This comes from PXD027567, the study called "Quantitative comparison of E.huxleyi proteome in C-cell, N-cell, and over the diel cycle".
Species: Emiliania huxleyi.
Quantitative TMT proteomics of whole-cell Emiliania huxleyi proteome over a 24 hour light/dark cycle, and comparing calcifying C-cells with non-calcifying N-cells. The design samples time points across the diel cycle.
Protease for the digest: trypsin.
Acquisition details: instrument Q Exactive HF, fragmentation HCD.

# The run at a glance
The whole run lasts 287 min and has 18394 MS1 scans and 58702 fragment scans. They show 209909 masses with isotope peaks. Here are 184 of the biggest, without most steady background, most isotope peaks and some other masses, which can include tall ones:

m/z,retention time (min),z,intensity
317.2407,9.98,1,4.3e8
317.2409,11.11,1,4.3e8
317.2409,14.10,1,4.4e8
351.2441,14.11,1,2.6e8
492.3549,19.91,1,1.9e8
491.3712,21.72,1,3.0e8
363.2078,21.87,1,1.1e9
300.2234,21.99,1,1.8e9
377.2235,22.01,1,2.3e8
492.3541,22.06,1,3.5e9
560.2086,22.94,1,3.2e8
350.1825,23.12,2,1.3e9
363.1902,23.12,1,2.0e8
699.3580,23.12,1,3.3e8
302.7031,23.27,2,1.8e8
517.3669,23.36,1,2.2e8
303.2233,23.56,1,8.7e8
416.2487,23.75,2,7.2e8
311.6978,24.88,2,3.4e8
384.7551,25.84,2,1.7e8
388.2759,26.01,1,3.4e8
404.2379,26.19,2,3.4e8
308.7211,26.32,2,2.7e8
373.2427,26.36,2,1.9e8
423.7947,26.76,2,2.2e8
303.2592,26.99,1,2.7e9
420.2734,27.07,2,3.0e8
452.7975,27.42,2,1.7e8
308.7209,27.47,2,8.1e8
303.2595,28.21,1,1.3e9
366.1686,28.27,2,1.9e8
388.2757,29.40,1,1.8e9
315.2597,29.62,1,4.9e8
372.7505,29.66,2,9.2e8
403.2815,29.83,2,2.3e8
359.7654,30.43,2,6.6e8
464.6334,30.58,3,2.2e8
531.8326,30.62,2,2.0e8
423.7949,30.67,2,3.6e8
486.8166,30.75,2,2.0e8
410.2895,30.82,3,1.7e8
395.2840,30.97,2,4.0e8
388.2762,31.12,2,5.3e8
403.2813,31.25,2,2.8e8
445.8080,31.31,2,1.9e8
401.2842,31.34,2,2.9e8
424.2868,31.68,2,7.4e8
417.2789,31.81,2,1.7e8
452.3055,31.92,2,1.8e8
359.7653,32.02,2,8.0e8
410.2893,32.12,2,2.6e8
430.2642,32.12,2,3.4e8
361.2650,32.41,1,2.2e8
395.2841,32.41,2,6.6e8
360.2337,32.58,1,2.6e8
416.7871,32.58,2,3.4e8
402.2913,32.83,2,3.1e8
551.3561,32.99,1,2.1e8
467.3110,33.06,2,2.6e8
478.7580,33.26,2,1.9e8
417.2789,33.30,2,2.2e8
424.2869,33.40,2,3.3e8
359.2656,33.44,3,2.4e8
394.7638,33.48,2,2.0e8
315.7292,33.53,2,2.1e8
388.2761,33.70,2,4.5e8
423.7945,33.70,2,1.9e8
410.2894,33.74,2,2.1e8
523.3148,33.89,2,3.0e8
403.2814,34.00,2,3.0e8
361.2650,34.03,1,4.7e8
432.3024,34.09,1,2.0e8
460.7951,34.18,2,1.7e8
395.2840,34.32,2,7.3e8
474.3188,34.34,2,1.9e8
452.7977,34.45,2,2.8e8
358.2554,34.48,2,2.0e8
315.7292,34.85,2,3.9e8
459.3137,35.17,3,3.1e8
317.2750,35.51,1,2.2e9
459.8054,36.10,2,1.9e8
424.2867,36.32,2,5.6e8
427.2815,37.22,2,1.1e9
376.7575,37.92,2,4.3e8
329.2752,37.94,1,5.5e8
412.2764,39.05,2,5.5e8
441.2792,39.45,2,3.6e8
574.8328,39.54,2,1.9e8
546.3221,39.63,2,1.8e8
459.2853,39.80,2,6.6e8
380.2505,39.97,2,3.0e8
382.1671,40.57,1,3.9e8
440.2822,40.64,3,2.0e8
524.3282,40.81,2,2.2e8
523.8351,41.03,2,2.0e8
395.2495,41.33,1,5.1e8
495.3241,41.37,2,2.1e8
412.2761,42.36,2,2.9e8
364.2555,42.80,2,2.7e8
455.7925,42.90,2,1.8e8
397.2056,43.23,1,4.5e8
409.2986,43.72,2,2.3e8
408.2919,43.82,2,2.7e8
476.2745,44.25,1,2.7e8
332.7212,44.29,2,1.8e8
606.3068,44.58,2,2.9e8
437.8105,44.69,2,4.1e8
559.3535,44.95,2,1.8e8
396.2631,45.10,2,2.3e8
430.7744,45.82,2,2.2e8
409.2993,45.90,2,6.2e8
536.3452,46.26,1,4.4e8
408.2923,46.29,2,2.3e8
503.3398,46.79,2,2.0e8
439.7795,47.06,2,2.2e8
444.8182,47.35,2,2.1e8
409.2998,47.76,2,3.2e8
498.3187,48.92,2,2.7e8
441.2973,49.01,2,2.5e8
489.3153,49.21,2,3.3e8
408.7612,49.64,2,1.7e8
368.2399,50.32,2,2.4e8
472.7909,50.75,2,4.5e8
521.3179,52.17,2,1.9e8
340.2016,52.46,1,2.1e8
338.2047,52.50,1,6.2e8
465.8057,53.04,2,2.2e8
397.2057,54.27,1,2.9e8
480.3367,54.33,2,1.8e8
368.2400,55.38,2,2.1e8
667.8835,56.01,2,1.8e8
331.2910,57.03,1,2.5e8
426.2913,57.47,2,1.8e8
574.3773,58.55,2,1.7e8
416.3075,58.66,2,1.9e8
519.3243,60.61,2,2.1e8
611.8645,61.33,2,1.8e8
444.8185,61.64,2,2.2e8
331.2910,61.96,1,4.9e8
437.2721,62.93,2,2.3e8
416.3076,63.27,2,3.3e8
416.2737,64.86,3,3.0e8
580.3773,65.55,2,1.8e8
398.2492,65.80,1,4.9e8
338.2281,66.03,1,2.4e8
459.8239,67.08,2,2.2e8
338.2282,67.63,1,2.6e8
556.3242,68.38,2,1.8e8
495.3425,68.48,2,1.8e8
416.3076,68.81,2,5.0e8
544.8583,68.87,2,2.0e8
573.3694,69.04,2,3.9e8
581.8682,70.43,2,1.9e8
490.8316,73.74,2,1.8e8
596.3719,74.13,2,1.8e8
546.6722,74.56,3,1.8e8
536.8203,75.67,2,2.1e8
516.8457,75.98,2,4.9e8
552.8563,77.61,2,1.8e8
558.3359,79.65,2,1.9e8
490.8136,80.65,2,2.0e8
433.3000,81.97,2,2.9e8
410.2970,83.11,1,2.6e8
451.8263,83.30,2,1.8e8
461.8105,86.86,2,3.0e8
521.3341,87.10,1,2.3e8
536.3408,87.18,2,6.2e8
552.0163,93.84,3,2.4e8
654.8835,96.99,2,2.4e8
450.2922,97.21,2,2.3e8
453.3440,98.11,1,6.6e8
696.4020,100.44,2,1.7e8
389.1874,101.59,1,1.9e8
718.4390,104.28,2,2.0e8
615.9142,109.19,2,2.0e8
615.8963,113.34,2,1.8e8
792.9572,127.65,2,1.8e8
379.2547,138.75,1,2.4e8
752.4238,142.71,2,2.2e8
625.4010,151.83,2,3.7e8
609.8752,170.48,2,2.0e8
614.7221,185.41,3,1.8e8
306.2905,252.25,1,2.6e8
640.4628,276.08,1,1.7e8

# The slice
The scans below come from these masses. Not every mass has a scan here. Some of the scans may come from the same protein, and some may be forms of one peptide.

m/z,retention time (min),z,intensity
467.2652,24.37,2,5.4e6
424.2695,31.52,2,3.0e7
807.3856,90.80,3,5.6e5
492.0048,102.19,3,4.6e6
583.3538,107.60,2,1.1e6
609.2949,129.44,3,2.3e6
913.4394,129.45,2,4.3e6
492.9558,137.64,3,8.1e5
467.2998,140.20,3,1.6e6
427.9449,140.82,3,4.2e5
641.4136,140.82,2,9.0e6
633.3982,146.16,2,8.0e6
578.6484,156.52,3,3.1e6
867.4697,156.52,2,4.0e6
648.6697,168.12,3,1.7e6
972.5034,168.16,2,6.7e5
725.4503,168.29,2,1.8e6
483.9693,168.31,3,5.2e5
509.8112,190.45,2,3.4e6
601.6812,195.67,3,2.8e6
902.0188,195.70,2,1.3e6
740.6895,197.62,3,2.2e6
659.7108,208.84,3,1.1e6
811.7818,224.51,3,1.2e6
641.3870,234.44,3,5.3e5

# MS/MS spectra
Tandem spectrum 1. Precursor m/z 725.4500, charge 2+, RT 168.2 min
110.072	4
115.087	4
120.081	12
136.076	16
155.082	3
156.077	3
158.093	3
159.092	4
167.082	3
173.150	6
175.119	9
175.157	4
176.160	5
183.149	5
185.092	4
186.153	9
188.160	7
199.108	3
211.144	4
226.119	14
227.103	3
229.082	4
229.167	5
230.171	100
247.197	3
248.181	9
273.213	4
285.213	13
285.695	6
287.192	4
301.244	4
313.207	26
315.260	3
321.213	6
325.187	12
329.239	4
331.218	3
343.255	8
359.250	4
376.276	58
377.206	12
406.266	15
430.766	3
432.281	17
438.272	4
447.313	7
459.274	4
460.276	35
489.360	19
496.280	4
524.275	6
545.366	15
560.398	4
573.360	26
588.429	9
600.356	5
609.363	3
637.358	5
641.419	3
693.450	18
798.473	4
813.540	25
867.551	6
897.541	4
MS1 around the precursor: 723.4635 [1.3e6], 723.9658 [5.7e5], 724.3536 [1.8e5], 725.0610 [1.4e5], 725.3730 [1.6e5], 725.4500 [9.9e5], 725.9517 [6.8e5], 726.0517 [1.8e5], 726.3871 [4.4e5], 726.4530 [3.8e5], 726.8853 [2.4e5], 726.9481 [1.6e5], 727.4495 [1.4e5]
Annotation: y1+ = 376.276, y2+ = 489.360, y3+ = 588.429, y5+ = 813.540, b1+ = 377.206, b2+ = 524.275, b3+ = 637.358, y1-NH3+ = 359.250, b2-CH4SO+ = 460.276, b3-CH4SO+ = 573.360, b5-CH4SO+ = 798.473, b6-CH4SO+ = 897.541, a2+ = 496.280, a3+ = 609.363, precursor-CH4SO++ = 693.450, PQV internal = 325.187, LPQV internal = 438.272, immonium F = 120.081, tag ion = 230.171
Putative peptide: [+229.1629]-M[+15.9949]FLPQVIK[+229.1629] (prob. 99%)
Protein: methionine synthase (EHUX00137_LOCUS31863, A0A7S3WRV9)

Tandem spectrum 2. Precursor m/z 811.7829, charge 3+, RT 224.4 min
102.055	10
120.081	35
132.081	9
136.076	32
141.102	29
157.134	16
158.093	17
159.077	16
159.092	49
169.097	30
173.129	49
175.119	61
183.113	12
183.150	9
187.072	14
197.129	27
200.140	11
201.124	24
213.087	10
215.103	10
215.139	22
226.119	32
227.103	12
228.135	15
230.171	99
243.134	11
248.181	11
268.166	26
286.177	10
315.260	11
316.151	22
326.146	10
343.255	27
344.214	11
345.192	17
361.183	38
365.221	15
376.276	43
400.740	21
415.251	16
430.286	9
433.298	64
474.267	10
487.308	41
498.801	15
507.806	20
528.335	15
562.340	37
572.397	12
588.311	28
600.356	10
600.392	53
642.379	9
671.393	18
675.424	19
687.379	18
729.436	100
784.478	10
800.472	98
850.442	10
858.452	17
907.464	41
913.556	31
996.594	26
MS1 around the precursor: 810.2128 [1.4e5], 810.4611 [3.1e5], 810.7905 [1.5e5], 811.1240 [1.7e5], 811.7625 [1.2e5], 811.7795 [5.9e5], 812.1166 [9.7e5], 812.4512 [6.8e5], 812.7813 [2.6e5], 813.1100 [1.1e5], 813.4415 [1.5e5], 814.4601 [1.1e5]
Annotation: y1+ = 175.119, y3+ = 361.183, y4+ = 474.267, y5+ = 588.311, y6+ = 687.379, y7+ = 850.442, y8+ = 907.464, b1+ = 343.255, b2+ = 430.286, b3+ = 487.308, b4+ = 600.392, b5+ = 729.436, b6+ = 800.472, b7+ = 913.556, y1-NH3+ = 158.093, b8-H2O+ = 996.594, a1+ = 315.260, a4+ = 572.397, AIT-H2O internal = 268.166, AIT internal = 286.177, TVD internal = 316.151, immonium E = 102.055, immonium Y = 136.076, tag ion = 230.171
Putative peptide: [+229.1629]-LSGLEAITVDANLGYVNIGER (prob. 99%)
Protein: methionine synthase (EHUX00137_LOCUS31863, A0A7S3WRV9)

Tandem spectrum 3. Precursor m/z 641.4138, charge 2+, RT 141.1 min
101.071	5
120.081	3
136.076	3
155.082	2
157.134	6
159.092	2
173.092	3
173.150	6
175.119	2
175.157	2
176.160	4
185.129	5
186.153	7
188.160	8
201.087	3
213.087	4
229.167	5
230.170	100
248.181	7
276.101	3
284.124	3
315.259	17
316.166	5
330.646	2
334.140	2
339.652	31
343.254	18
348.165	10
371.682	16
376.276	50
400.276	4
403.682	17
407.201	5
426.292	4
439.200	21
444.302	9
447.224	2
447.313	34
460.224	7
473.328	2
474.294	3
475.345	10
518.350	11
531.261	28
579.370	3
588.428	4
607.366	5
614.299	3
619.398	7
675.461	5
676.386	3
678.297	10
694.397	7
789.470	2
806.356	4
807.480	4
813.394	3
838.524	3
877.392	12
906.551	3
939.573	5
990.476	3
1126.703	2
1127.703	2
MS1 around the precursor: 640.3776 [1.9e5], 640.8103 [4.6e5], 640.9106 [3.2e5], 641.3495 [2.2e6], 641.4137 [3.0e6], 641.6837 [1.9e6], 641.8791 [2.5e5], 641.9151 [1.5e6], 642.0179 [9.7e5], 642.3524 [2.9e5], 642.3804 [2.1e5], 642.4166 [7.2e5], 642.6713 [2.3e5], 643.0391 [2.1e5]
Annotation: y1+ = 376.276, y2+ = 475.345, y3+ = 588.428, y4+ = 675.461, y5+ = 838.524, y6+ = 939.573, b1+ = 343.254, b2+ = 444.302, b3+ = 607.366, b4+ = 694.397, b5+ = 807.480, b6+ = 906.551, b2-H2O+ = 426.292, b4-H2O+ = 676.386, b5-H2O+ = 789.470, a1+ = 315.259, a3+ = 579.370, immonium Y = 136.076, tag ion = 230.170
Putative peptide: [+229.1629]-LTYSLVK[+229.1629] (prob. 99%)
Protein: methionine synthase (EHUX00137_LOCUS31863, A0A7S3WRV9)

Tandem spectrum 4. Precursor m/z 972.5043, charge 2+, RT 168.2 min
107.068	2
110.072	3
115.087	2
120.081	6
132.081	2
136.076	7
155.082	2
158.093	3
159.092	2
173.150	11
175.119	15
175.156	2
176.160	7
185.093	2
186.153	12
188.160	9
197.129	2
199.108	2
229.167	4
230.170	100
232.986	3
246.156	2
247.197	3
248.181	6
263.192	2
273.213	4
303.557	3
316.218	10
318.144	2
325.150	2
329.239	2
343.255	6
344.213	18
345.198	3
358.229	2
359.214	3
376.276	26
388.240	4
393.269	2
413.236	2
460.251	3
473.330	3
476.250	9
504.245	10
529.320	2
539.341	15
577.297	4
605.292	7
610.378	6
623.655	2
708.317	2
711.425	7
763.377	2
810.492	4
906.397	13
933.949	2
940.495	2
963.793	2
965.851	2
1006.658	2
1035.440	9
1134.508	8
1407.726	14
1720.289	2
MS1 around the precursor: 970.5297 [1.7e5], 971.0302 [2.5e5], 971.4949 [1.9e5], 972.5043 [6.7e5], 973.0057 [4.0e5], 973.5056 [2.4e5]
Annotation: y1+ = 376.276, y2+ = 539.341, y3+ = 610.378, y4+ = 711.425, y5+ = 810.492, b1+ = 344.213, b2+ = 504.245, b3+ = 605.292, b5+ = 906.397, b6+ = 1035.440, b7+ = 1134.508, a1+ = 316.218, a2+ = 476.250, a3+ = 577.297, immonium Y = 136.076, immonium W = 159.092, tag ion = 230.170
Putative peptide: [+229.1629]-NC[+57.0215]TWDEVVTAYK[+229.1629] (prob. 99%)
Protein: methionine synthase (EHUX00137_LOCUS31863, A0A7S3WRV9)

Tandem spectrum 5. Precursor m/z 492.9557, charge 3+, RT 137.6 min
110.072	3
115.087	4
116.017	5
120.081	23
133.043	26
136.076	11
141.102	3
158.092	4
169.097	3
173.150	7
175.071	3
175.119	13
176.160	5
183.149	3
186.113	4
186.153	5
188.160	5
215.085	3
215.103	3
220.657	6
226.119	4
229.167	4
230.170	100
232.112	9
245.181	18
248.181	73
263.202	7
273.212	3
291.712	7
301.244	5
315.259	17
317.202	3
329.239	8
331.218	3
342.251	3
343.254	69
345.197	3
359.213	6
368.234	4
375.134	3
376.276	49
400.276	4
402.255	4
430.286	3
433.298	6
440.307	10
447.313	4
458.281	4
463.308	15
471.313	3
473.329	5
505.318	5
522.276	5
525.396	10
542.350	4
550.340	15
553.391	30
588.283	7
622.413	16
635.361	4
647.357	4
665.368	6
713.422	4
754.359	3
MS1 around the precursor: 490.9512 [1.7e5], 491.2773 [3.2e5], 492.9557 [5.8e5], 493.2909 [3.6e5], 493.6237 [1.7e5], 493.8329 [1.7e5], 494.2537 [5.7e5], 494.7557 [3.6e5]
Annotation: y1+ = 376.276, y2+ = 463.308, y3+ = 550.340, y4+ = 665.368, b1+ = 343.254, b2+ = 440.307, b3+ = 553.391, b4+ = 713.422, y4-H2O+ = 647.357, a1+ = 315.259, a3+ = 525.396, C[+57.0215]VD internal = 375.134, immonium C(cam) = 133.043, tag ion = 230.170
Putative peptide: [+229.1629]-LPIC[+57.0215]VDSSK[+229.1629] (prob. 99%)
Protein: methionine synthase (EHUX00137_LOCUS31863, A0A7S3WRV9)

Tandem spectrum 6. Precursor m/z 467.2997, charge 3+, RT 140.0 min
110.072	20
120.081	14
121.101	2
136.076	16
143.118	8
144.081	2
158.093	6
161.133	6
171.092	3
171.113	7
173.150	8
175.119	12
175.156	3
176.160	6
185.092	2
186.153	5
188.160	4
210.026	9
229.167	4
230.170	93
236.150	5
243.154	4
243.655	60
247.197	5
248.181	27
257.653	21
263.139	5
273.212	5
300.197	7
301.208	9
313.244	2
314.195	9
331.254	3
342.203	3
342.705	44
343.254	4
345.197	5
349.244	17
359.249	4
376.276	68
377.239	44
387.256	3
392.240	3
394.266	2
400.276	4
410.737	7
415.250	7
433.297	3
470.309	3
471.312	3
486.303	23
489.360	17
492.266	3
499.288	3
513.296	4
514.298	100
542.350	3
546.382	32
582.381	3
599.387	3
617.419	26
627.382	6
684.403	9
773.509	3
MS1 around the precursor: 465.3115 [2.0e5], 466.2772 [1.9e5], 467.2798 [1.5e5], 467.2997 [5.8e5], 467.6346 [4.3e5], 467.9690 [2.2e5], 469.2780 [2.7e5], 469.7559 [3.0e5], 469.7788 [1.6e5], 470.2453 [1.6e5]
Annotation: y1+ = 376.276, y2+ = 489.360, y3+ = 546.382, y4+ = 617.419, y6+ = 773.509, y6++ = 387.256, b1+ = 377.239, b2+ = 514.298, b2++ = 257.653, b3+ = 627.382, b3++ = 314.195, b4+ = 684.403, b4++ = 342.705, b5++ = 392.240, y1-NH3+ = 359.249, a1+ = 349.244, a2+ = 486.303, a3+ = 599.387, IG-CO internal = 143.118, IG internal = 171.113, immonium H = 110.072, immonium F = 120.081, tag ion = 230.170
Putative peptide: [+229.1629]-FHIGVAGLK[+229.1629] (prob. 99%)
Protein: methionine synthase (EHUX00137_LOCUS31863, A0A7S3WRV9)

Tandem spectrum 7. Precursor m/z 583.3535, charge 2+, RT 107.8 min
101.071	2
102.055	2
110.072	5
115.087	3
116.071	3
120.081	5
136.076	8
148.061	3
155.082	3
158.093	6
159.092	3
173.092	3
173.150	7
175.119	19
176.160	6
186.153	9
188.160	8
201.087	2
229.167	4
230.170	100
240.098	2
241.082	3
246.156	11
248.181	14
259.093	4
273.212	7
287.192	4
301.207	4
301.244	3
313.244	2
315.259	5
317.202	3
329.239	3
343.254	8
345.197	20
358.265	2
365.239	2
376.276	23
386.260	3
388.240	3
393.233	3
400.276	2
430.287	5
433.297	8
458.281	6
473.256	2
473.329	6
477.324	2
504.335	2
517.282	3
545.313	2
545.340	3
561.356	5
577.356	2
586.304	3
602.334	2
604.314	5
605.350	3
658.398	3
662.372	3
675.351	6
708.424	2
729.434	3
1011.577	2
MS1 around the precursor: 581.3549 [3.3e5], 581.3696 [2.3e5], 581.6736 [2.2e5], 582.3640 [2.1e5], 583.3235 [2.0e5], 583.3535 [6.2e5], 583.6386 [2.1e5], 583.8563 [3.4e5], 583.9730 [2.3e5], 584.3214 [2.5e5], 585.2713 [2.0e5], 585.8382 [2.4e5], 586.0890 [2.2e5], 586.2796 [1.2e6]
Annotation: y1+ = 376.276, y2+ = 433.297, y3+ = 504.335, y4+ = 561.356, y5+ = 708.424, b1+ = 345.197, b2+ = 458.281, b3+ = 605.350, b4+ = 662.372, y1-H2O+ = 358.265, a1+ = 317.202, a2+ = 430.287, a3+ = 577.356, immonium F = 120.081, tag ion = 230.170
Putative peptide: [+229.1629]-DLFGAGK[+229.1629] (prob. 99%)
Protein: methionine synthase (EHUX00137_LOCUS31863, A0A7S3WRV9)

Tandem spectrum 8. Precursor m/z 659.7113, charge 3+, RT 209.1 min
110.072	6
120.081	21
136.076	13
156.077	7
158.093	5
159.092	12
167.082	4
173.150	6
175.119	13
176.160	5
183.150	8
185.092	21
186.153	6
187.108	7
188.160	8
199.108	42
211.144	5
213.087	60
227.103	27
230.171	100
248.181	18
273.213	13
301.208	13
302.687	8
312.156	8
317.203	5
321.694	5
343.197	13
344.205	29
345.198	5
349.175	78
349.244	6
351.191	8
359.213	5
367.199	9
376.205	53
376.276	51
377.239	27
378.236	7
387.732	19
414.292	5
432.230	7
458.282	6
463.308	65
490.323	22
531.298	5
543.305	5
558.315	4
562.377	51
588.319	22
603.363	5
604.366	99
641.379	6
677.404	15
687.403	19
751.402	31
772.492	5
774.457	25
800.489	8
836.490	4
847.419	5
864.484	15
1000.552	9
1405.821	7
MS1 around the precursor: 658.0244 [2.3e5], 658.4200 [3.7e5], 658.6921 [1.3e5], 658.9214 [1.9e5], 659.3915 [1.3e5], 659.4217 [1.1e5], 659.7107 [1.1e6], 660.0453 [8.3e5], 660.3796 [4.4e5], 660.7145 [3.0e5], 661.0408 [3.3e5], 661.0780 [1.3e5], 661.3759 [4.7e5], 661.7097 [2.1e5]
Annotation: y1+ = 376.276, y2+ = 463.308, y3+ = 562.377, y4+ = 677.404, y5+ = 774.457, y5++ = 387.732, y7+ = 1000.552, b1+ = 377.239, b2+ = 490.323, b3+ = 604.366, b4+ = 751.402, b5+ = 864.484, b4-CH4SO+ = 687.403, b5-CH4SO+ = 800.489, a1+ = 349.244, a5+ = 836.490, PDV internal = 312.156, immonium F = 120.081, tag ion = 230.171
Putative peptide: [+229.1629]-FLNM[+15.9949]LIPEPDVSK[+229.1629] (prob. 99%)
Protein: methionine synthase (EHUX00137_LOCUS31863, A0A7S3WRV9)

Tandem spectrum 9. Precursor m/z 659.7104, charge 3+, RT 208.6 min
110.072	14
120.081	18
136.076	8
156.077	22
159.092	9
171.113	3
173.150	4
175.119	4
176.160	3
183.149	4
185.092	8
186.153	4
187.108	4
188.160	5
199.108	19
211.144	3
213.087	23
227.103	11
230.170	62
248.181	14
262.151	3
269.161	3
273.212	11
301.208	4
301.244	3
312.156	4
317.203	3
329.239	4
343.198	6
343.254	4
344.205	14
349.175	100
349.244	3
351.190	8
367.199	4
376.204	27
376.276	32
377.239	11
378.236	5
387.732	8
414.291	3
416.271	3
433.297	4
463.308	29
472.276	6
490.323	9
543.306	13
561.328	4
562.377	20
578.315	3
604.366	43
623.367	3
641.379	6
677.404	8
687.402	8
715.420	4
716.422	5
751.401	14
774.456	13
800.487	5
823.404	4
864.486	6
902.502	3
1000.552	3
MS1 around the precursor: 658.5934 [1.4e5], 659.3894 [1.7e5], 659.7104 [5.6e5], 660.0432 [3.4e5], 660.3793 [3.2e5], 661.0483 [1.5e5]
The same precursor as scan 8. Shared peaks include scan 8's b5+, y1+, y2+, y3+, y4+, y5+, y5++ and y7+.
Annotation: y1+ = 376.276, y2+ = 463.308, y3+ = 562.377, y4+ = 677.404, y5+ = 774.456, y5++ = 387.732, y7+ = 1000.552, b1+ = 377.239, b2+ = 490.323, b3+ = 604.366, b4+ = 751.401, b5+ = 864.486, b4-CH4SO+ = 687.402, b5-CH4SO+ = 800.487, a1+ = 349.244, PDV internal = 312.156, immonium F = 120.081, tag ion = 230.170
Putative peptide: [+229.1629]-FLNM[+15.9949]LIPEPDVSK[+229.1629] (prob. 99%)
Protein: methionine synthase (EHUX00137_LOCUS31863, A0A7S3WRV9)

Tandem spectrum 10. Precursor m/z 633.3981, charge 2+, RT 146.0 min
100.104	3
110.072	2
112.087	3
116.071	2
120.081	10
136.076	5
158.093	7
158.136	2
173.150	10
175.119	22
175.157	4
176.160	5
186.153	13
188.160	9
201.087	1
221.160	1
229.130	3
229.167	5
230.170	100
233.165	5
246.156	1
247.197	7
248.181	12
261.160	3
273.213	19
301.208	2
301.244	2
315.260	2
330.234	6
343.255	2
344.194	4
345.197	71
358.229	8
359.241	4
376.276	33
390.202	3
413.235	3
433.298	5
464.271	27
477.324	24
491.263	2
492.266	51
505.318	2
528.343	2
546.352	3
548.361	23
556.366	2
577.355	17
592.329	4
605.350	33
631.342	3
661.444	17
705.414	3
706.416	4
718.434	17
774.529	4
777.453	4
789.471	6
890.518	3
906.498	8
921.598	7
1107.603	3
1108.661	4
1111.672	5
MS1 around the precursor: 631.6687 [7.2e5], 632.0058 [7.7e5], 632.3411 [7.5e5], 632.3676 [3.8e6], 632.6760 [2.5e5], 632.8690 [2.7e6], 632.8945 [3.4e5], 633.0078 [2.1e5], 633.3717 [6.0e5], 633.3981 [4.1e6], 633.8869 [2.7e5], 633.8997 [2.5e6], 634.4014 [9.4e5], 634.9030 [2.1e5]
Annotation: y1+ = 376.276, y2+ = 477.324, y3+ = 548.361, y4+ = 661.444, y5+ = 774.529, y6+ = 921.598, b1+ = 345.197, b2+ = 492.266, b3+ = 605.350, b4+ = 718.434, b5+ = 789.471, b6+ = 890.518, a2+ = 464.271, a3+ = 577.355, FI-CO internal = 233.165, FI internal = 261.160, immonium F = 120.081, tag ion = 230.170
Putative peptide: [+229.1629]-DFILATK[+229.1629] (prob. 99%)
Protein: methionine synthase (EHUX00137_LOCUS31863, A0A7S3WRV9)

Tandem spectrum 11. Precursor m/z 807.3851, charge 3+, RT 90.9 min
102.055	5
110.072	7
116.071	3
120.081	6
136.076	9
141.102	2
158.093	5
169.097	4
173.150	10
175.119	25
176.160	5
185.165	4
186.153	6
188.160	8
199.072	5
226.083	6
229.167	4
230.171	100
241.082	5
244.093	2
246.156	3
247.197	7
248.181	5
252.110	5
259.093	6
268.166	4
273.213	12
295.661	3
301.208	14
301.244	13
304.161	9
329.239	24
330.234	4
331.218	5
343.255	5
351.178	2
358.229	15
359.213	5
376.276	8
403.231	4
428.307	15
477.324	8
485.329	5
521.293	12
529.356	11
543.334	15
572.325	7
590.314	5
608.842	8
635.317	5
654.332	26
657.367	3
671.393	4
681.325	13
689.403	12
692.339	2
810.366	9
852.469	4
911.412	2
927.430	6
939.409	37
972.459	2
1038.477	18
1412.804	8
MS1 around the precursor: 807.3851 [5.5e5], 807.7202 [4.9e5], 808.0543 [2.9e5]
Annotation: y1+ = 175.119, y2+ = 304.161, y3+ = 403.231, y6+ = 654.332, y9+ = 927.430, b1+ = 358.229, b2+ = 521.293, b3+ = 681.325, b4+ = 810.366, b5+ = 939.409, b6+ = 1038.477, y1-NH3+ = 158.093, a1+ = 330.234, a5+ = 911.412, ADG internal = 244.093, GGH internal = 252.110, GGHV internal = 351.178, immonium E = 102.055, immonium H = 110.072, immonium Y = 136.076, tag ion = 230.171
Putative peptide: [+229.1629]-QYC[+57.0215]EEVVLNESADGGHVER (prob. 99%)
Protein: methionine synthase (EHUX00137_LOCUS31863, A0A7S3WRV9)

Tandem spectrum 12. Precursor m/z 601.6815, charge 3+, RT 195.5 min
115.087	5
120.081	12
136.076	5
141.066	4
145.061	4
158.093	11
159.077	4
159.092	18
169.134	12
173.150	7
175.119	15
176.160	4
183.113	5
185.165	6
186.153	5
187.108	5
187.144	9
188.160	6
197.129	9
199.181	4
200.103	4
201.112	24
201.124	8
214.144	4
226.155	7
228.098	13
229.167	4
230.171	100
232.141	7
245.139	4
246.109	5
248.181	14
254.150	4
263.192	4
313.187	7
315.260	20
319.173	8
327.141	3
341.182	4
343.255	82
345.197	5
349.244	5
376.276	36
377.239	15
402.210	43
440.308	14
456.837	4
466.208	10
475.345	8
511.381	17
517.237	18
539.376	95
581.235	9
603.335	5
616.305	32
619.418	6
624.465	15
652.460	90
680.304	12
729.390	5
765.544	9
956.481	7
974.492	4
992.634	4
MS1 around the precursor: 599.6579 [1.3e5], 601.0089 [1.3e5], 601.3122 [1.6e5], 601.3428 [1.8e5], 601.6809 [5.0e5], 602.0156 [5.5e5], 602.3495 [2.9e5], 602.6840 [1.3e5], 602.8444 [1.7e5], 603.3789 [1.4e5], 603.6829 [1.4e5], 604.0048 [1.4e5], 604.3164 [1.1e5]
Annotation: y1+ = 175.119, y2+ = 232.141, y3+ = 319.173, y4+ = 466.208, y5+ = 581.235, y6+ = 680.304, b1+ = 343.255, b2+ = 440.308, b3+ = 539.376, b4+ = 652.460, b5+ = 765.544, y1-NH3+ = 158.093, y4-CH4SO+ = 402.210, y5-CH4SO+ = 517.237, y6-CH4SO+ = 616.305, y7-CH4SO+ = 729.390, y10-CH4SO+ = 974.492, b8-H2O+ = 992.634, a1+ = 315.260, a3+ = 511.381, a4+ = 624.465, GT-H2O internal = 141.066, SG internal = 145.061, GT internal = 159.077, PV-CO internal = 169.134, IS-H2O internal = 183.113, PV internal = 197.129, IS internal = 201.124, SGT-H2O internal = 228.098, SGT internal = 246.109, tag ion = 230.171
Putative peptide: [+229.1629]-LPVIISGTIVDM[+15.9949]SGR (prob. 99%)
Protein: methionine synthase (EHUX00137_LOCUS31863, A0A7S3WRV9)

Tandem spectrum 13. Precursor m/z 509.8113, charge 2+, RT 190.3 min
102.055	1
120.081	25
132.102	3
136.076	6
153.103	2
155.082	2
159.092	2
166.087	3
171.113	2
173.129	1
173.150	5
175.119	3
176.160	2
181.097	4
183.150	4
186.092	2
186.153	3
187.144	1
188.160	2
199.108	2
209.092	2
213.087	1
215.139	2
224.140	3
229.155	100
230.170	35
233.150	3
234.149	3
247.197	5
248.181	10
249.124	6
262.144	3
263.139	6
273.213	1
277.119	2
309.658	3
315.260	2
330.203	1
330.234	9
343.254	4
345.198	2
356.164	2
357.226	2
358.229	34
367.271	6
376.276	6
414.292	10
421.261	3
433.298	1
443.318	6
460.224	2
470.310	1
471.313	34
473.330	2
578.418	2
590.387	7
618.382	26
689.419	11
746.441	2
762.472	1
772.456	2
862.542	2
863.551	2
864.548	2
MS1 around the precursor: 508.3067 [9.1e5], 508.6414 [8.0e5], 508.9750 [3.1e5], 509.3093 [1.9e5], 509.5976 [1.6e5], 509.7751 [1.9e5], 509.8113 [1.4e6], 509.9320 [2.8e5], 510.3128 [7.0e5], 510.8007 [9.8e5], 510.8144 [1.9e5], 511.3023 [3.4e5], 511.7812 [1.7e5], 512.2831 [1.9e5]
Annotation: y1+ = 132.102, y2+ = 229.155, y3+ = 330.203, b1+ = 358.229, b2+ = 471.313, b3+ = 618.382, b4+ = 689.419, b5-H2O+ = 772.456, a1+ = 330.234, a2+ = 443.318, a3+ = 590.387, TP-CO internal = 171.113, TP-H2O internal = 181.097, TP internal = 199.108, immonium F = 120.081, tag ion = 230.170
Putative peptide: [+229.1629]-QLFATPL (prob. 95%)
Protein: methionine synthase (EHUX00137_LOCUS31863, A0A7S3WRV9)

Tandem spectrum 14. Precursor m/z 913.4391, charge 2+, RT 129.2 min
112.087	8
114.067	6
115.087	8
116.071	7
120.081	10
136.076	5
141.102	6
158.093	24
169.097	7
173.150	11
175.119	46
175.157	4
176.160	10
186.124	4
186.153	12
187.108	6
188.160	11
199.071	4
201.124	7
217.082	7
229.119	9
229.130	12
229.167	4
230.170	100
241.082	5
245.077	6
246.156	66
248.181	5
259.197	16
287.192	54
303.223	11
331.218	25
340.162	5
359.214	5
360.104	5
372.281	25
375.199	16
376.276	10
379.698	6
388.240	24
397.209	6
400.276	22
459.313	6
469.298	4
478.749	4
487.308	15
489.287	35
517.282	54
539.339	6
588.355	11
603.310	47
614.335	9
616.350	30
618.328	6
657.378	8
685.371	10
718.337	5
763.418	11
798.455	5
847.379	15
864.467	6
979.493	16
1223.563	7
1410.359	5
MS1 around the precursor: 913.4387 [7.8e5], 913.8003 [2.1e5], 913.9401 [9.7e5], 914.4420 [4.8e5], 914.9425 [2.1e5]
Annotation: y1+ = 175.119, y2+ = 246.156, y3+ = 375.199, y5+ = 603.310, y6+ = 718.337, y7+ = 847.379, b1+ = 287.192, b2+ = 400.276, b3+ = 487.308, b4+ = 616.350, b5+ = 763.418, b6+ = 864.467, b7+ = 979.493, b9+ = 1223.563, y1-NH3+ = 158.093, y2-NH3+ = 229.130, b3-H2O+ = 469.298, a1+ = 259.197, a2+ = 372.281, a3+ = 459.313, a4+ = 588.355, SE-H2O internal = 199.071, LS internal = 201.124, SE internal = 217.082, VE internal = 229.119, DE internal = 245.077, DED internal = 360.104, immonium R-NH3 = 112.087, immonium F = 120.081, tag ion = 230.170
Putative peptide: [+229.1629]-GLSEFTDEDVEEAR (prob. 99%)
Protein: methionine synthase (EHUX00137_LOCUS31863, A0A7S3WRV9)

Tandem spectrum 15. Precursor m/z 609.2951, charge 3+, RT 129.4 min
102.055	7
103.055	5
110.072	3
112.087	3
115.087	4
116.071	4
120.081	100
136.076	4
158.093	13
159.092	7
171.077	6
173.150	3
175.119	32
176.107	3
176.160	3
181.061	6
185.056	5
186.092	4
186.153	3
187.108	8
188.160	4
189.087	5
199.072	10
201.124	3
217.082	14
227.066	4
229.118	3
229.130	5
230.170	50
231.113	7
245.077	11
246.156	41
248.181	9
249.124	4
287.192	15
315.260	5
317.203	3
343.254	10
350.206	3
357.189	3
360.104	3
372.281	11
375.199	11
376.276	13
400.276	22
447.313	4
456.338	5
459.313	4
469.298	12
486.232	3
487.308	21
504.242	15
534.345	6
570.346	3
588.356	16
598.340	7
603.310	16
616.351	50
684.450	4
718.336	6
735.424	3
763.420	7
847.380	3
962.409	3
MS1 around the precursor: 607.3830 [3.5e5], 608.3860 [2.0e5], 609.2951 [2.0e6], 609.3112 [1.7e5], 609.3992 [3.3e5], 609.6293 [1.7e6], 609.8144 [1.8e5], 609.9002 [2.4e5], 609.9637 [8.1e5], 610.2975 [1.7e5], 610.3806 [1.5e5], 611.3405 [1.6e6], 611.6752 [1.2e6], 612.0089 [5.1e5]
Same neutral mass as scan 14, in a different charge state and at about the same time. Recurring here: scan 14's b4+, b5+, y1+, y2+, y3+, y5+, y6+ and y7+.
Annotation: y1+ = 175.119, y2+ = 246.156, y3+ = 375.199, y4+ = 504.242, y5+ = 603.310, y6+ = 718.336, y7+ = 847.380, y8+ = 962.409, b1+ = 287.192, b2+ = 400.276, b3+ = 487.308, b4+ = 616.351, b5+ = 763.420, y1-NH3+ = 158.093, y2-NH3+ = 229.130, y3-H2O+ = 357.189, y4-H2O+ = 486.232, b3-H2O+ = 469.298, b4-H2O+ = 598.340, a2+ = 372.281, a3+ = 459.313, a4+ = 588.356, a5+ = 735.424, SE-CO internal = 189.087, SE-H2O internal = 199.072, LS internal = 201.124, SE internal = 217.082, DE-H2O internal = 227.066, VE internal = 229.118, FT-H2O internal = 231.113, DE internal = 245.077, FT internal = 249.124, DED internal = 360.104, immonium E = 102.055, immonium R-NH3 = 112.087, immonium F = 120.081, tag ion = 230.170
Putative peptide: [+229.1629]-GLSEFTDEDVEEAR (prob. 99%)
Protein: methionine synthase (EHUX00137_LOCUS31863, A0A7S3WRV9)

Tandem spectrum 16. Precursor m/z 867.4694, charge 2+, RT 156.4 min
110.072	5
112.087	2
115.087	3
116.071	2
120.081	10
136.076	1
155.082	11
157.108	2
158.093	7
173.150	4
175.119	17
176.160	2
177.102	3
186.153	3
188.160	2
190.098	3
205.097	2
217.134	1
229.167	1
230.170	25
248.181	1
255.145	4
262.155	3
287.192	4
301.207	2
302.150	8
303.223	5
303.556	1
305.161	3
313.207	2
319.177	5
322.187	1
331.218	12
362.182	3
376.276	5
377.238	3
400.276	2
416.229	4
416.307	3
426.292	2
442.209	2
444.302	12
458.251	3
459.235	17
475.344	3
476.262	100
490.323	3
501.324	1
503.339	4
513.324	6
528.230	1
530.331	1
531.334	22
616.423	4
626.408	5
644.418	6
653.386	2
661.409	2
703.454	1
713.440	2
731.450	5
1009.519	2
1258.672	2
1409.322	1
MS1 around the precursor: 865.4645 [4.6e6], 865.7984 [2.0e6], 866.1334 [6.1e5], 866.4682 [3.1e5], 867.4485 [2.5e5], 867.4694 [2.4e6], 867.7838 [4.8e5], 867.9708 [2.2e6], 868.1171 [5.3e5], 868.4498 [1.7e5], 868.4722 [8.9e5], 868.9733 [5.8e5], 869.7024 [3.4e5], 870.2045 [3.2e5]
Annotation: y1+ = 175.119, y2+ = 322.187, y4+ = 476.262, b1+ = 331.218, b2+ = 444.302, b3+ = 531.334, b4+ = 644.418, b5+ = 731.450, b10+ = 1258.672, y1-H2O+ = 157.108, y1-NH3+ = 158.093, y2-NH3+ = 305.161, y3-NH3+ = 362.182, y4-H2O+ = 458.251, y4-NH3+ = 459.235, b2-H2O+ = 426.292, b3-H2O+ = 513.324, b4-H2O+ = 626.408, b5-H2O+ = 713.440, a1+ = 303.223, a2+ = 416.307, a3+ = 503.339, a4+ = 616.423, a5+ = 703.454, PG internal = 155.082, GF-CO internal = 177.102, GF internal = 205.097, PGF internal = 302.150, PSVED internal = 528.230, immonium R-NH3 = 112.087, immonium F = 120.081, tag ion = 230.170
Putative peptide: [+229.1629]-TLSISPSVEDPGFR (prob. 99%)
Protein: methionine synthase (EHUX00137_LOCUS31863, A0A7S3WRV9)

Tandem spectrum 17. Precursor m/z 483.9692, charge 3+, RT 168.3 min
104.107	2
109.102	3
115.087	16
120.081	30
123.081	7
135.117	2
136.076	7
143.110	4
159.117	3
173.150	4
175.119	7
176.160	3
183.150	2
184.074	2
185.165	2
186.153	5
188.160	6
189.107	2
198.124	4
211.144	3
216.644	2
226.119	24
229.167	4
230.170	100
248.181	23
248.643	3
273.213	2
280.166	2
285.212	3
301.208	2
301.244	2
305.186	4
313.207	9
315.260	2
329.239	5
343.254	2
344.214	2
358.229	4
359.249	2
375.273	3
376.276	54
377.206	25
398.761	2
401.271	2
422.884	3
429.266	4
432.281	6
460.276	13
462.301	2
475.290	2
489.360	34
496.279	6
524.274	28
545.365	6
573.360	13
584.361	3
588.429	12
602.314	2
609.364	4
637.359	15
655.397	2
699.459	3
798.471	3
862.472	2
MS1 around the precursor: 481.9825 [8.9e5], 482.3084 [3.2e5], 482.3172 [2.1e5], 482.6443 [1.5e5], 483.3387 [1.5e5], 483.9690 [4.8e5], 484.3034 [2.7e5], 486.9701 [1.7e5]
The same neutral mass as scan 1, at another charge and at about the same time. Shared peaks include that scan's b1+, b2+, b3+, y1+, y2+ and y3+.
Annotation: y1+ = 376.276, y2+ = 489.360, y3+ = 588.429, b1+ = 377.206, b2+ = 524.274, b3+ = 637.359, b5+ = 862.472, y1-NH3+ = 359.249, y4-NH3+ = 699.459, y5-NH3++ = 398.761, b2-CH4SO+ = 460.276, b3-CH4SO+ = 573.360, b5-CH4SO+ = 798.471, a2+ = 496.279, a3+ = 609.364, immonium F = 120.081, tag ion = 230.170
Putative peptide: [+229.1629]-M[+15.9949]FLPQVIK[+229.1629] (prob. 99%)
Protein: methionine synthase (EHUX00137_LOCUS31863, A0A7S3WRV9)

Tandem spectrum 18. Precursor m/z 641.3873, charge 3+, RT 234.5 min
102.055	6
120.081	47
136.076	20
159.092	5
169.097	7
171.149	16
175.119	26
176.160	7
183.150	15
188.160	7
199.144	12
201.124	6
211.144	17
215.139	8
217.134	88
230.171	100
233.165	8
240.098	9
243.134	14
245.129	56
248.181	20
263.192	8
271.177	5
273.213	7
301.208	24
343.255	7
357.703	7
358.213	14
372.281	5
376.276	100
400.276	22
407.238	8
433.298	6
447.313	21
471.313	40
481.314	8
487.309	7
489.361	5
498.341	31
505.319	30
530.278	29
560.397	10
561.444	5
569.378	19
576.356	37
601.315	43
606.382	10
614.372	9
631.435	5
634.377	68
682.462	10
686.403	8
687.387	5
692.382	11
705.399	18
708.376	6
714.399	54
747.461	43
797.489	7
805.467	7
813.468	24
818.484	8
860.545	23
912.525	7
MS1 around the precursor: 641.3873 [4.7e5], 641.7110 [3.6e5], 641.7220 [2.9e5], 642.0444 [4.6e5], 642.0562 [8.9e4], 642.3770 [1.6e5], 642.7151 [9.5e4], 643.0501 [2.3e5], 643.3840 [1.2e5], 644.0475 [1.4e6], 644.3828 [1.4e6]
Annotation: y1+ = 376.276, y2+ = 505.319, y3+ = 576.356, y4+ = 705.399, y5+ = 818.484, b1+ = 301.208, b2+ = 400.276, b3+ = 471.313, b4+ = 634.377, b5+ = 747.461, b6+ = 860.545, y2-H2O+ = 487.309, y4-H2O+ = 687.387, a1+ = 273.213, a2+ = 372.281, a4+ = 606.382, LPF internal = 358.213, immonium E = 102.055, immonium F = 120.081, immonium Y = 136.076, tag ion = 230.171
Putative peptide: [+229.1629]-AVAYLLPFLEAEK[+229.1629] (prob. 99%)
Protein: methionine synthase (EHUX00137_LOCUS31863, A0A7S3WRV9)

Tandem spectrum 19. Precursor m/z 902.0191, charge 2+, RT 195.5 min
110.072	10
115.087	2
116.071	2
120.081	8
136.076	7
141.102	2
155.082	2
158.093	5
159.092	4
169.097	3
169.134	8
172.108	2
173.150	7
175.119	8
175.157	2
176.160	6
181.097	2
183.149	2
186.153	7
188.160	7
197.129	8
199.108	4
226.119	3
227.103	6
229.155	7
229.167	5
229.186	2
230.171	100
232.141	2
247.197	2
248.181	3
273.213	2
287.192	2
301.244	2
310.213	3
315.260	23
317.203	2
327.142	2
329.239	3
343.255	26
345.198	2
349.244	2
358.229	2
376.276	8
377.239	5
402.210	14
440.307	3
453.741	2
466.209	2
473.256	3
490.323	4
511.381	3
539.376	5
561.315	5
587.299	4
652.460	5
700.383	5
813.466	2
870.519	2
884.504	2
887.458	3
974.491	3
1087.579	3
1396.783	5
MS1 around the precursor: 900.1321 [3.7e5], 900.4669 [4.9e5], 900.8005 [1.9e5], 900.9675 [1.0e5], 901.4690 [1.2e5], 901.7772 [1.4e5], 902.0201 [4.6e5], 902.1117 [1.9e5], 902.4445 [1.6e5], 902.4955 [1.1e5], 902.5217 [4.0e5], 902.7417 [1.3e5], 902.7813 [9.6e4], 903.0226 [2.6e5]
Same neutral mass as scan 12, at another charge and at about the same time. Shared peaks include that scan's b1+, b2+, b3+, b4+, y1+, y2+ and y4+.
Annotation: y1+ = 175.119, y2+ = 232.141, y4+ = 466.209, b1+ = 343.255, b2+ = 440.307, b3+ = 539.376, b4+ = 652.460, y1-NH3+ = 158.093, y4-CH4SO+ = 402.210, y9-CH4SO+ = 887.458, y10-CH4SO+ = 974.491, y11-CH4SO+ = 1087.579, y14-CH4SO+ = 1396.783, a1+ = 315.260, a3+ = 511.381, PVI internal = 310.213, tag ion = 230.171
Putative peptide: [+229.1629]-LPVIISGTIVDM[+15.9949]SGR (prob. 99%)
Protein: methionine synthase (EHUX00137_LOCUS31863, A0A7S3WRV9)

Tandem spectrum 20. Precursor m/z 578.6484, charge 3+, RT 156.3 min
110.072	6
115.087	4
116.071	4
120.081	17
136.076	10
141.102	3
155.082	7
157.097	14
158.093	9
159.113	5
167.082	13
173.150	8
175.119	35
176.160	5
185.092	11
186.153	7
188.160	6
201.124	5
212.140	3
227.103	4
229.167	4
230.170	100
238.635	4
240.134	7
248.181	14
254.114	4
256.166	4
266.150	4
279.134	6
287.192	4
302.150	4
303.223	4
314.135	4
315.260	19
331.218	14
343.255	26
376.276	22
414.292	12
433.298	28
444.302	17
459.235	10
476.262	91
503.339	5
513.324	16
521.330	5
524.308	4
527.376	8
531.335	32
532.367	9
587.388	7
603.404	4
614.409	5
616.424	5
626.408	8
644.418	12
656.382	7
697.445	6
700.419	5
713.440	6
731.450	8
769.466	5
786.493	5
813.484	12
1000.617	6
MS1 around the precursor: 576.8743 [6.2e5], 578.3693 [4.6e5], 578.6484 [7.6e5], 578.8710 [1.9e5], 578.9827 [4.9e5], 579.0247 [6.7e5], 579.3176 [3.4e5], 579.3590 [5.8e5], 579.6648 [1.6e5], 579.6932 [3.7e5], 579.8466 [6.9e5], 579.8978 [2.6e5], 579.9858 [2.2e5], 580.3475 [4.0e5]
Same neutral mass as scan 16, at another charge and at about the same time. The peaks in common include scan 16's b1+, b2+, b3+, b4+, b5+, y1+ and y4+.
Annotation: y1+ = 175.119, y4+ = 476.262, y4++ = 238.635, b1+ = 331.218, b2+ = 444.302, b3+ = 531.335, b4+ = 644.418, b5+ = 731.450, y1-NH3+ = 158.093, y4-NH3+ = 459.235, b3-H2O+ = 513.324, b4-H2O+ = 626.408, b5-H2O+ = 713.440, a1+ = 303.223, a3+ = 503.339, a4+ = 616.424, PGF internal = 302.150, immonium F = 120.081, tag ion = 230.170
Putative peptide: [+229.1629]-TLSISPSVEDPGFR (prob. 99%)
Protein: methionine synthase (EHUX00137_LOCUS31863, A0A7S3WRV9)

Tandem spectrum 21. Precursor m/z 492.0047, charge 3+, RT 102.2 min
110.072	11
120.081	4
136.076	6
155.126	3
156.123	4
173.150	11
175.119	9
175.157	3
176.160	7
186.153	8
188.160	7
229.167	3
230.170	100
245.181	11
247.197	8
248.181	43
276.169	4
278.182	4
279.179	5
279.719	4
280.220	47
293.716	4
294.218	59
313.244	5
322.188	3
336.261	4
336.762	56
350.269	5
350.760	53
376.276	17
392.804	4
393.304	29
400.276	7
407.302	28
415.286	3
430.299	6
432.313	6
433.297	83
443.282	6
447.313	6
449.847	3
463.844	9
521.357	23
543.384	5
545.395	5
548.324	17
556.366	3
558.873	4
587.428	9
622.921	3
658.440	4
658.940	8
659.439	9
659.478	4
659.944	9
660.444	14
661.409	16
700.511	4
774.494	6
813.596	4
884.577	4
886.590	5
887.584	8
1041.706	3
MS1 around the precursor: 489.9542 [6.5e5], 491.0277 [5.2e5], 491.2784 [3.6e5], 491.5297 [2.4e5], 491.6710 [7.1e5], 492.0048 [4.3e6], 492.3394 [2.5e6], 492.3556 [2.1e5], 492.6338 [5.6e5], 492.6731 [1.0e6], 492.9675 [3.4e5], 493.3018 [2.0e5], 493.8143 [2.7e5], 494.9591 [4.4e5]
Annotation: y1+ = 376.276, y2+ = 433.297, y3+ = 548.324, y4+ = 661.409, y5+ = 774.494, y6+ = 887.584, b1+ = 587.428, b1++ = 294.218, b2+ = 700.511, b2++ = 350.760, b3+ = 813.596, b3++ = 407.302, b4++ = 463.844, b5+ = 1041.706, b5++ = 521.357, y2-H2O+ = 415.286, tag ion = 230.170
Putative peptide: [+229.1629]-K[+229.1629]LILDGK[+229.1629] (prob. 99%)
Protein: methionine synthase (EHUX00137_LOCUS31863, A0A7S3WRV9)

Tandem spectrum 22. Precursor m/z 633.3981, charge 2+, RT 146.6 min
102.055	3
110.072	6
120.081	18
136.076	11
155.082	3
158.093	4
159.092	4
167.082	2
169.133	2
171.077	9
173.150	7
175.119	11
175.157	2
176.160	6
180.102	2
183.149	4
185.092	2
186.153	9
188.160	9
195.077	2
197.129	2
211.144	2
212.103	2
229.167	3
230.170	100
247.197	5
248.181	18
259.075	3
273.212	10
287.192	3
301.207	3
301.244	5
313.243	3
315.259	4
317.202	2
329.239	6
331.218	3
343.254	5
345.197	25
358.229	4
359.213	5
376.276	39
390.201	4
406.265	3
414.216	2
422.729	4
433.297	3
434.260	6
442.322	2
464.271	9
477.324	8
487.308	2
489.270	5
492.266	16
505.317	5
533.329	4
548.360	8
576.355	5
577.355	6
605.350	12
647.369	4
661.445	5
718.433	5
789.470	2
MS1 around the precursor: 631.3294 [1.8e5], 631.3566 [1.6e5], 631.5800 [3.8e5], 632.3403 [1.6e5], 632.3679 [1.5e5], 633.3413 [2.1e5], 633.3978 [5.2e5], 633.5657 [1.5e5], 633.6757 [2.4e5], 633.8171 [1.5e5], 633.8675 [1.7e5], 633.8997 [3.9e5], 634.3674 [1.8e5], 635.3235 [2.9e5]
Same precursor as scan 10. The peaks in common include scan 10's b2+, b3+, b4+, b5+, y1+, y2+, y3+ and y4+.
Annotation: y1+ = 376.276, y2+ = 477.324, y3+ = 548.360, y4+ = 661.445, b1+ = 345.197, b2+ = 492.266, b3+ = 605.350, b4+ = 718.433, b5+ = 789.470, a1+ = 317.202, a2+ = 464.271, a3+ = 577.355, immonium F = 120.081, tag ion = 230.170
Putative peptide: [+229.1629]-DFILATK[+229.1629] (prob. 99%)
Protein: methionine synthase (EHUX00137_LOCUS31863, A0A7S3WRV9)

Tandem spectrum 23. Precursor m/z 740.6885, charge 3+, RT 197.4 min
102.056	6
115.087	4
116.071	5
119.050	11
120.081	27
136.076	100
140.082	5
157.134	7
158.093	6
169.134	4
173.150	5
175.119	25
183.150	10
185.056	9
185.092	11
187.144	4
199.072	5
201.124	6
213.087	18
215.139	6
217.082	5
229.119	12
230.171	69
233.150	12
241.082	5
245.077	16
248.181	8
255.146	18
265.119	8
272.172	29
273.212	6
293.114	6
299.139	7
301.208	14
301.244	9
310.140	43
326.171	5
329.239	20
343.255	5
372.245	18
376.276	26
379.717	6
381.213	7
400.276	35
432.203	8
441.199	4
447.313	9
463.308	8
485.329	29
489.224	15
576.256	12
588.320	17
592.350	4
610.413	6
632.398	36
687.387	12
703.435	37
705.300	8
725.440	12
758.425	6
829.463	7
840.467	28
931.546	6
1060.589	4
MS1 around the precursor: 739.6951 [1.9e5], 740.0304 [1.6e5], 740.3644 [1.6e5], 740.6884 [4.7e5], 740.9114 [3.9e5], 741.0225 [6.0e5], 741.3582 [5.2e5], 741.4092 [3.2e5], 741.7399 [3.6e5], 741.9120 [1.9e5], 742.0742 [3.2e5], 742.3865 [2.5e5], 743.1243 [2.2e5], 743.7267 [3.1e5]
Annotation: y1+ = 175.119, y2+ = 272.172, y3+ = 432.203, y4+ = 489.224, y5+ = 576.256, y6+ = 705.300, b1+ = 301.208, b2+ = 372.245, b3+ = 485.329, b4+ = 632.398, b5+ = 703.435, b7+ = 931.546, b8+ = 1060.589, y1-NH3+ = 158.093, y2-NH3+ = 255.146, a1+ = 273.212, ES-H2O internal = 199.072, ID-CO internal = 201.124, ES internal = 217.082, ID internal = 229.119, DE internal = 245.077, EY-CO internal = 265.119, EY internal = 293.114, immonium E = 102.056, immonium F = 120.081, immonium Y = 136.076, tag ion = 230.171
Putative peptide: [+229.1629]-AALFAIDEYYEESGC[+57.0215]PR (prob. 99%)
Protein: methionine synthase (EHUX00137_LOCUS31863, A0A7S3WRV9)
Probably co-isolated: [+229.1629]-TAADVAALTPIDDFESK[+229.1629], 3+, precursor 741.41. Ions: y1+ = 376.276, y2+ = 463.308, b4+ = 588.320, y3+ = 592.350, b5+ = 687.387, b6+ = 758.425, b7+ = 829.463

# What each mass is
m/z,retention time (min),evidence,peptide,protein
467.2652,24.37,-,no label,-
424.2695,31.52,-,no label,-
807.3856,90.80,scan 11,[+229.1629]-QYC[+57.0215]EEVVLNESADGGHVER,methionine synthase (A0A7S3WRV9)
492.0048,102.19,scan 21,[+229.1629]-K[+229.1629]LILDGK[+229.1629],methionine synthase (A0A7S3WRV9)
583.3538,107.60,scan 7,[+229.1629]-DLFGAGK[+229.1629],methionine synthase (A0A7S3WRV9)
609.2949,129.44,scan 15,[+229.1629]-GLSEFTDEDVEEAR,methionine synthase (A0A7S3WRV9)
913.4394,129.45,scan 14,[+229.1629]-GLSEFTDEDVEEAR,methionine synthase (A0A7S3WRV9)
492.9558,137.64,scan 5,[+229.1629]-LPIC[+57.0215]VDSSK[+229.1629],methionine synthase (A0A7S3WRV9)
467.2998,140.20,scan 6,[+229.1629]-FHIGVAGLK[+229.1629],methionine synthase (A0A7S3WRV9)
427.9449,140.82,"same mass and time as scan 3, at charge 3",[+229.1629]-LTYSLVK[+229.1629],methionine synthase (A0A7S3WRV9)
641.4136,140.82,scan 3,[+229.1629]-LTYSLVK[+229.1629],methionine synthase (A0A7S3WRV9)
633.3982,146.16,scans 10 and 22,[+229.1629]-DFILATK[+229.1629],methionine synthase (A0A7S3WRV9)
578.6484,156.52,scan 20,[+229.1629]-TLSISPSVEDPGFR,methionine synthase (A0A7S3WRV9)
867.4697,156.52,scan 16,[+229.1629]-TLSISPSVEDPGFR,methionine synthase (A0A7S3WRV9)
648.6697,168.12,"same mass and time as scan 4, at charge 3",[+229.1629]-NC[+57.0215]TWDEVVTAYK[+229.1629],methionine synthase (A0A7S3WRV9)
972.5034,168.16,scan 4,[+229.1629]-NC[+57.0215]TWDEVVTAYK[+229.1629],methionine synthase (A0A7S3WRV9)
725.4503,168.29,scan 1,[+229.1629]-M[+15.9949]FLPQVIK[+229.1629],methionine synthase (A0A7S3WRV9)
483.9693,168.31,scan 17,[+229.1629]-M[+15.9949]FLPQVIK[+229.1629],methionine synthase (A0A7S3WRV9)
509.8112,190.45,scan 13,[+229.1629]-QLFATPL,methionine synthase (A0A7S3WRV9)
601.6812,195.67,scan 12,[+229.1629]-LPVIISGTIVDM[+15.9949]SGR,methionine synthase (A0A7S3WRV9)
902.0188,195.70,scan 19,[+229.1629]-LPVIISGTIVDM[+15.9949]SGR,methionine synthase (A0A7S3WRV9)
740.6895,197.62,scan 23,[+229.1629]-AALFAIDEYYEESGC[+57.0215]PR,methionine synthase (A0A7S3WRV9)
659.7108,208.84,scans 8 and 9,[+229.1629]-FLNM[+15.9949]LIPEPDVSK[+229.1629],methionine synthase (A0A7S3WRV9)
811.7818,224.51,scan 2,[+229.1629]-LSGLEAITVDANLGYVNIGER,methionine synthase (A0A7S3WRV9)
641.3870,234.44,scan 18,[+229.1629]-AVAYLLPFLEAEK[+229.1629],methionine synthase (A0A7S3WRV9)

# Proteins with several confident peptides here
- Scans 1, 2, 3, 4, 5, 6, 7, 8, 9, 10, 11, 12, 13, 14, 15, 16, 17, 18, 19, 20, 21, 22 and 23: 17 peptides of methionine synthase (EHUX00137_LOCUS31863, A0A7S3WRV9). These scans cover residues 216-241, 268-299, 422-442, 453-459, 496-526, 622-628, 695-713, 749-776, 792-806 and 814-826 of its 1336 residues.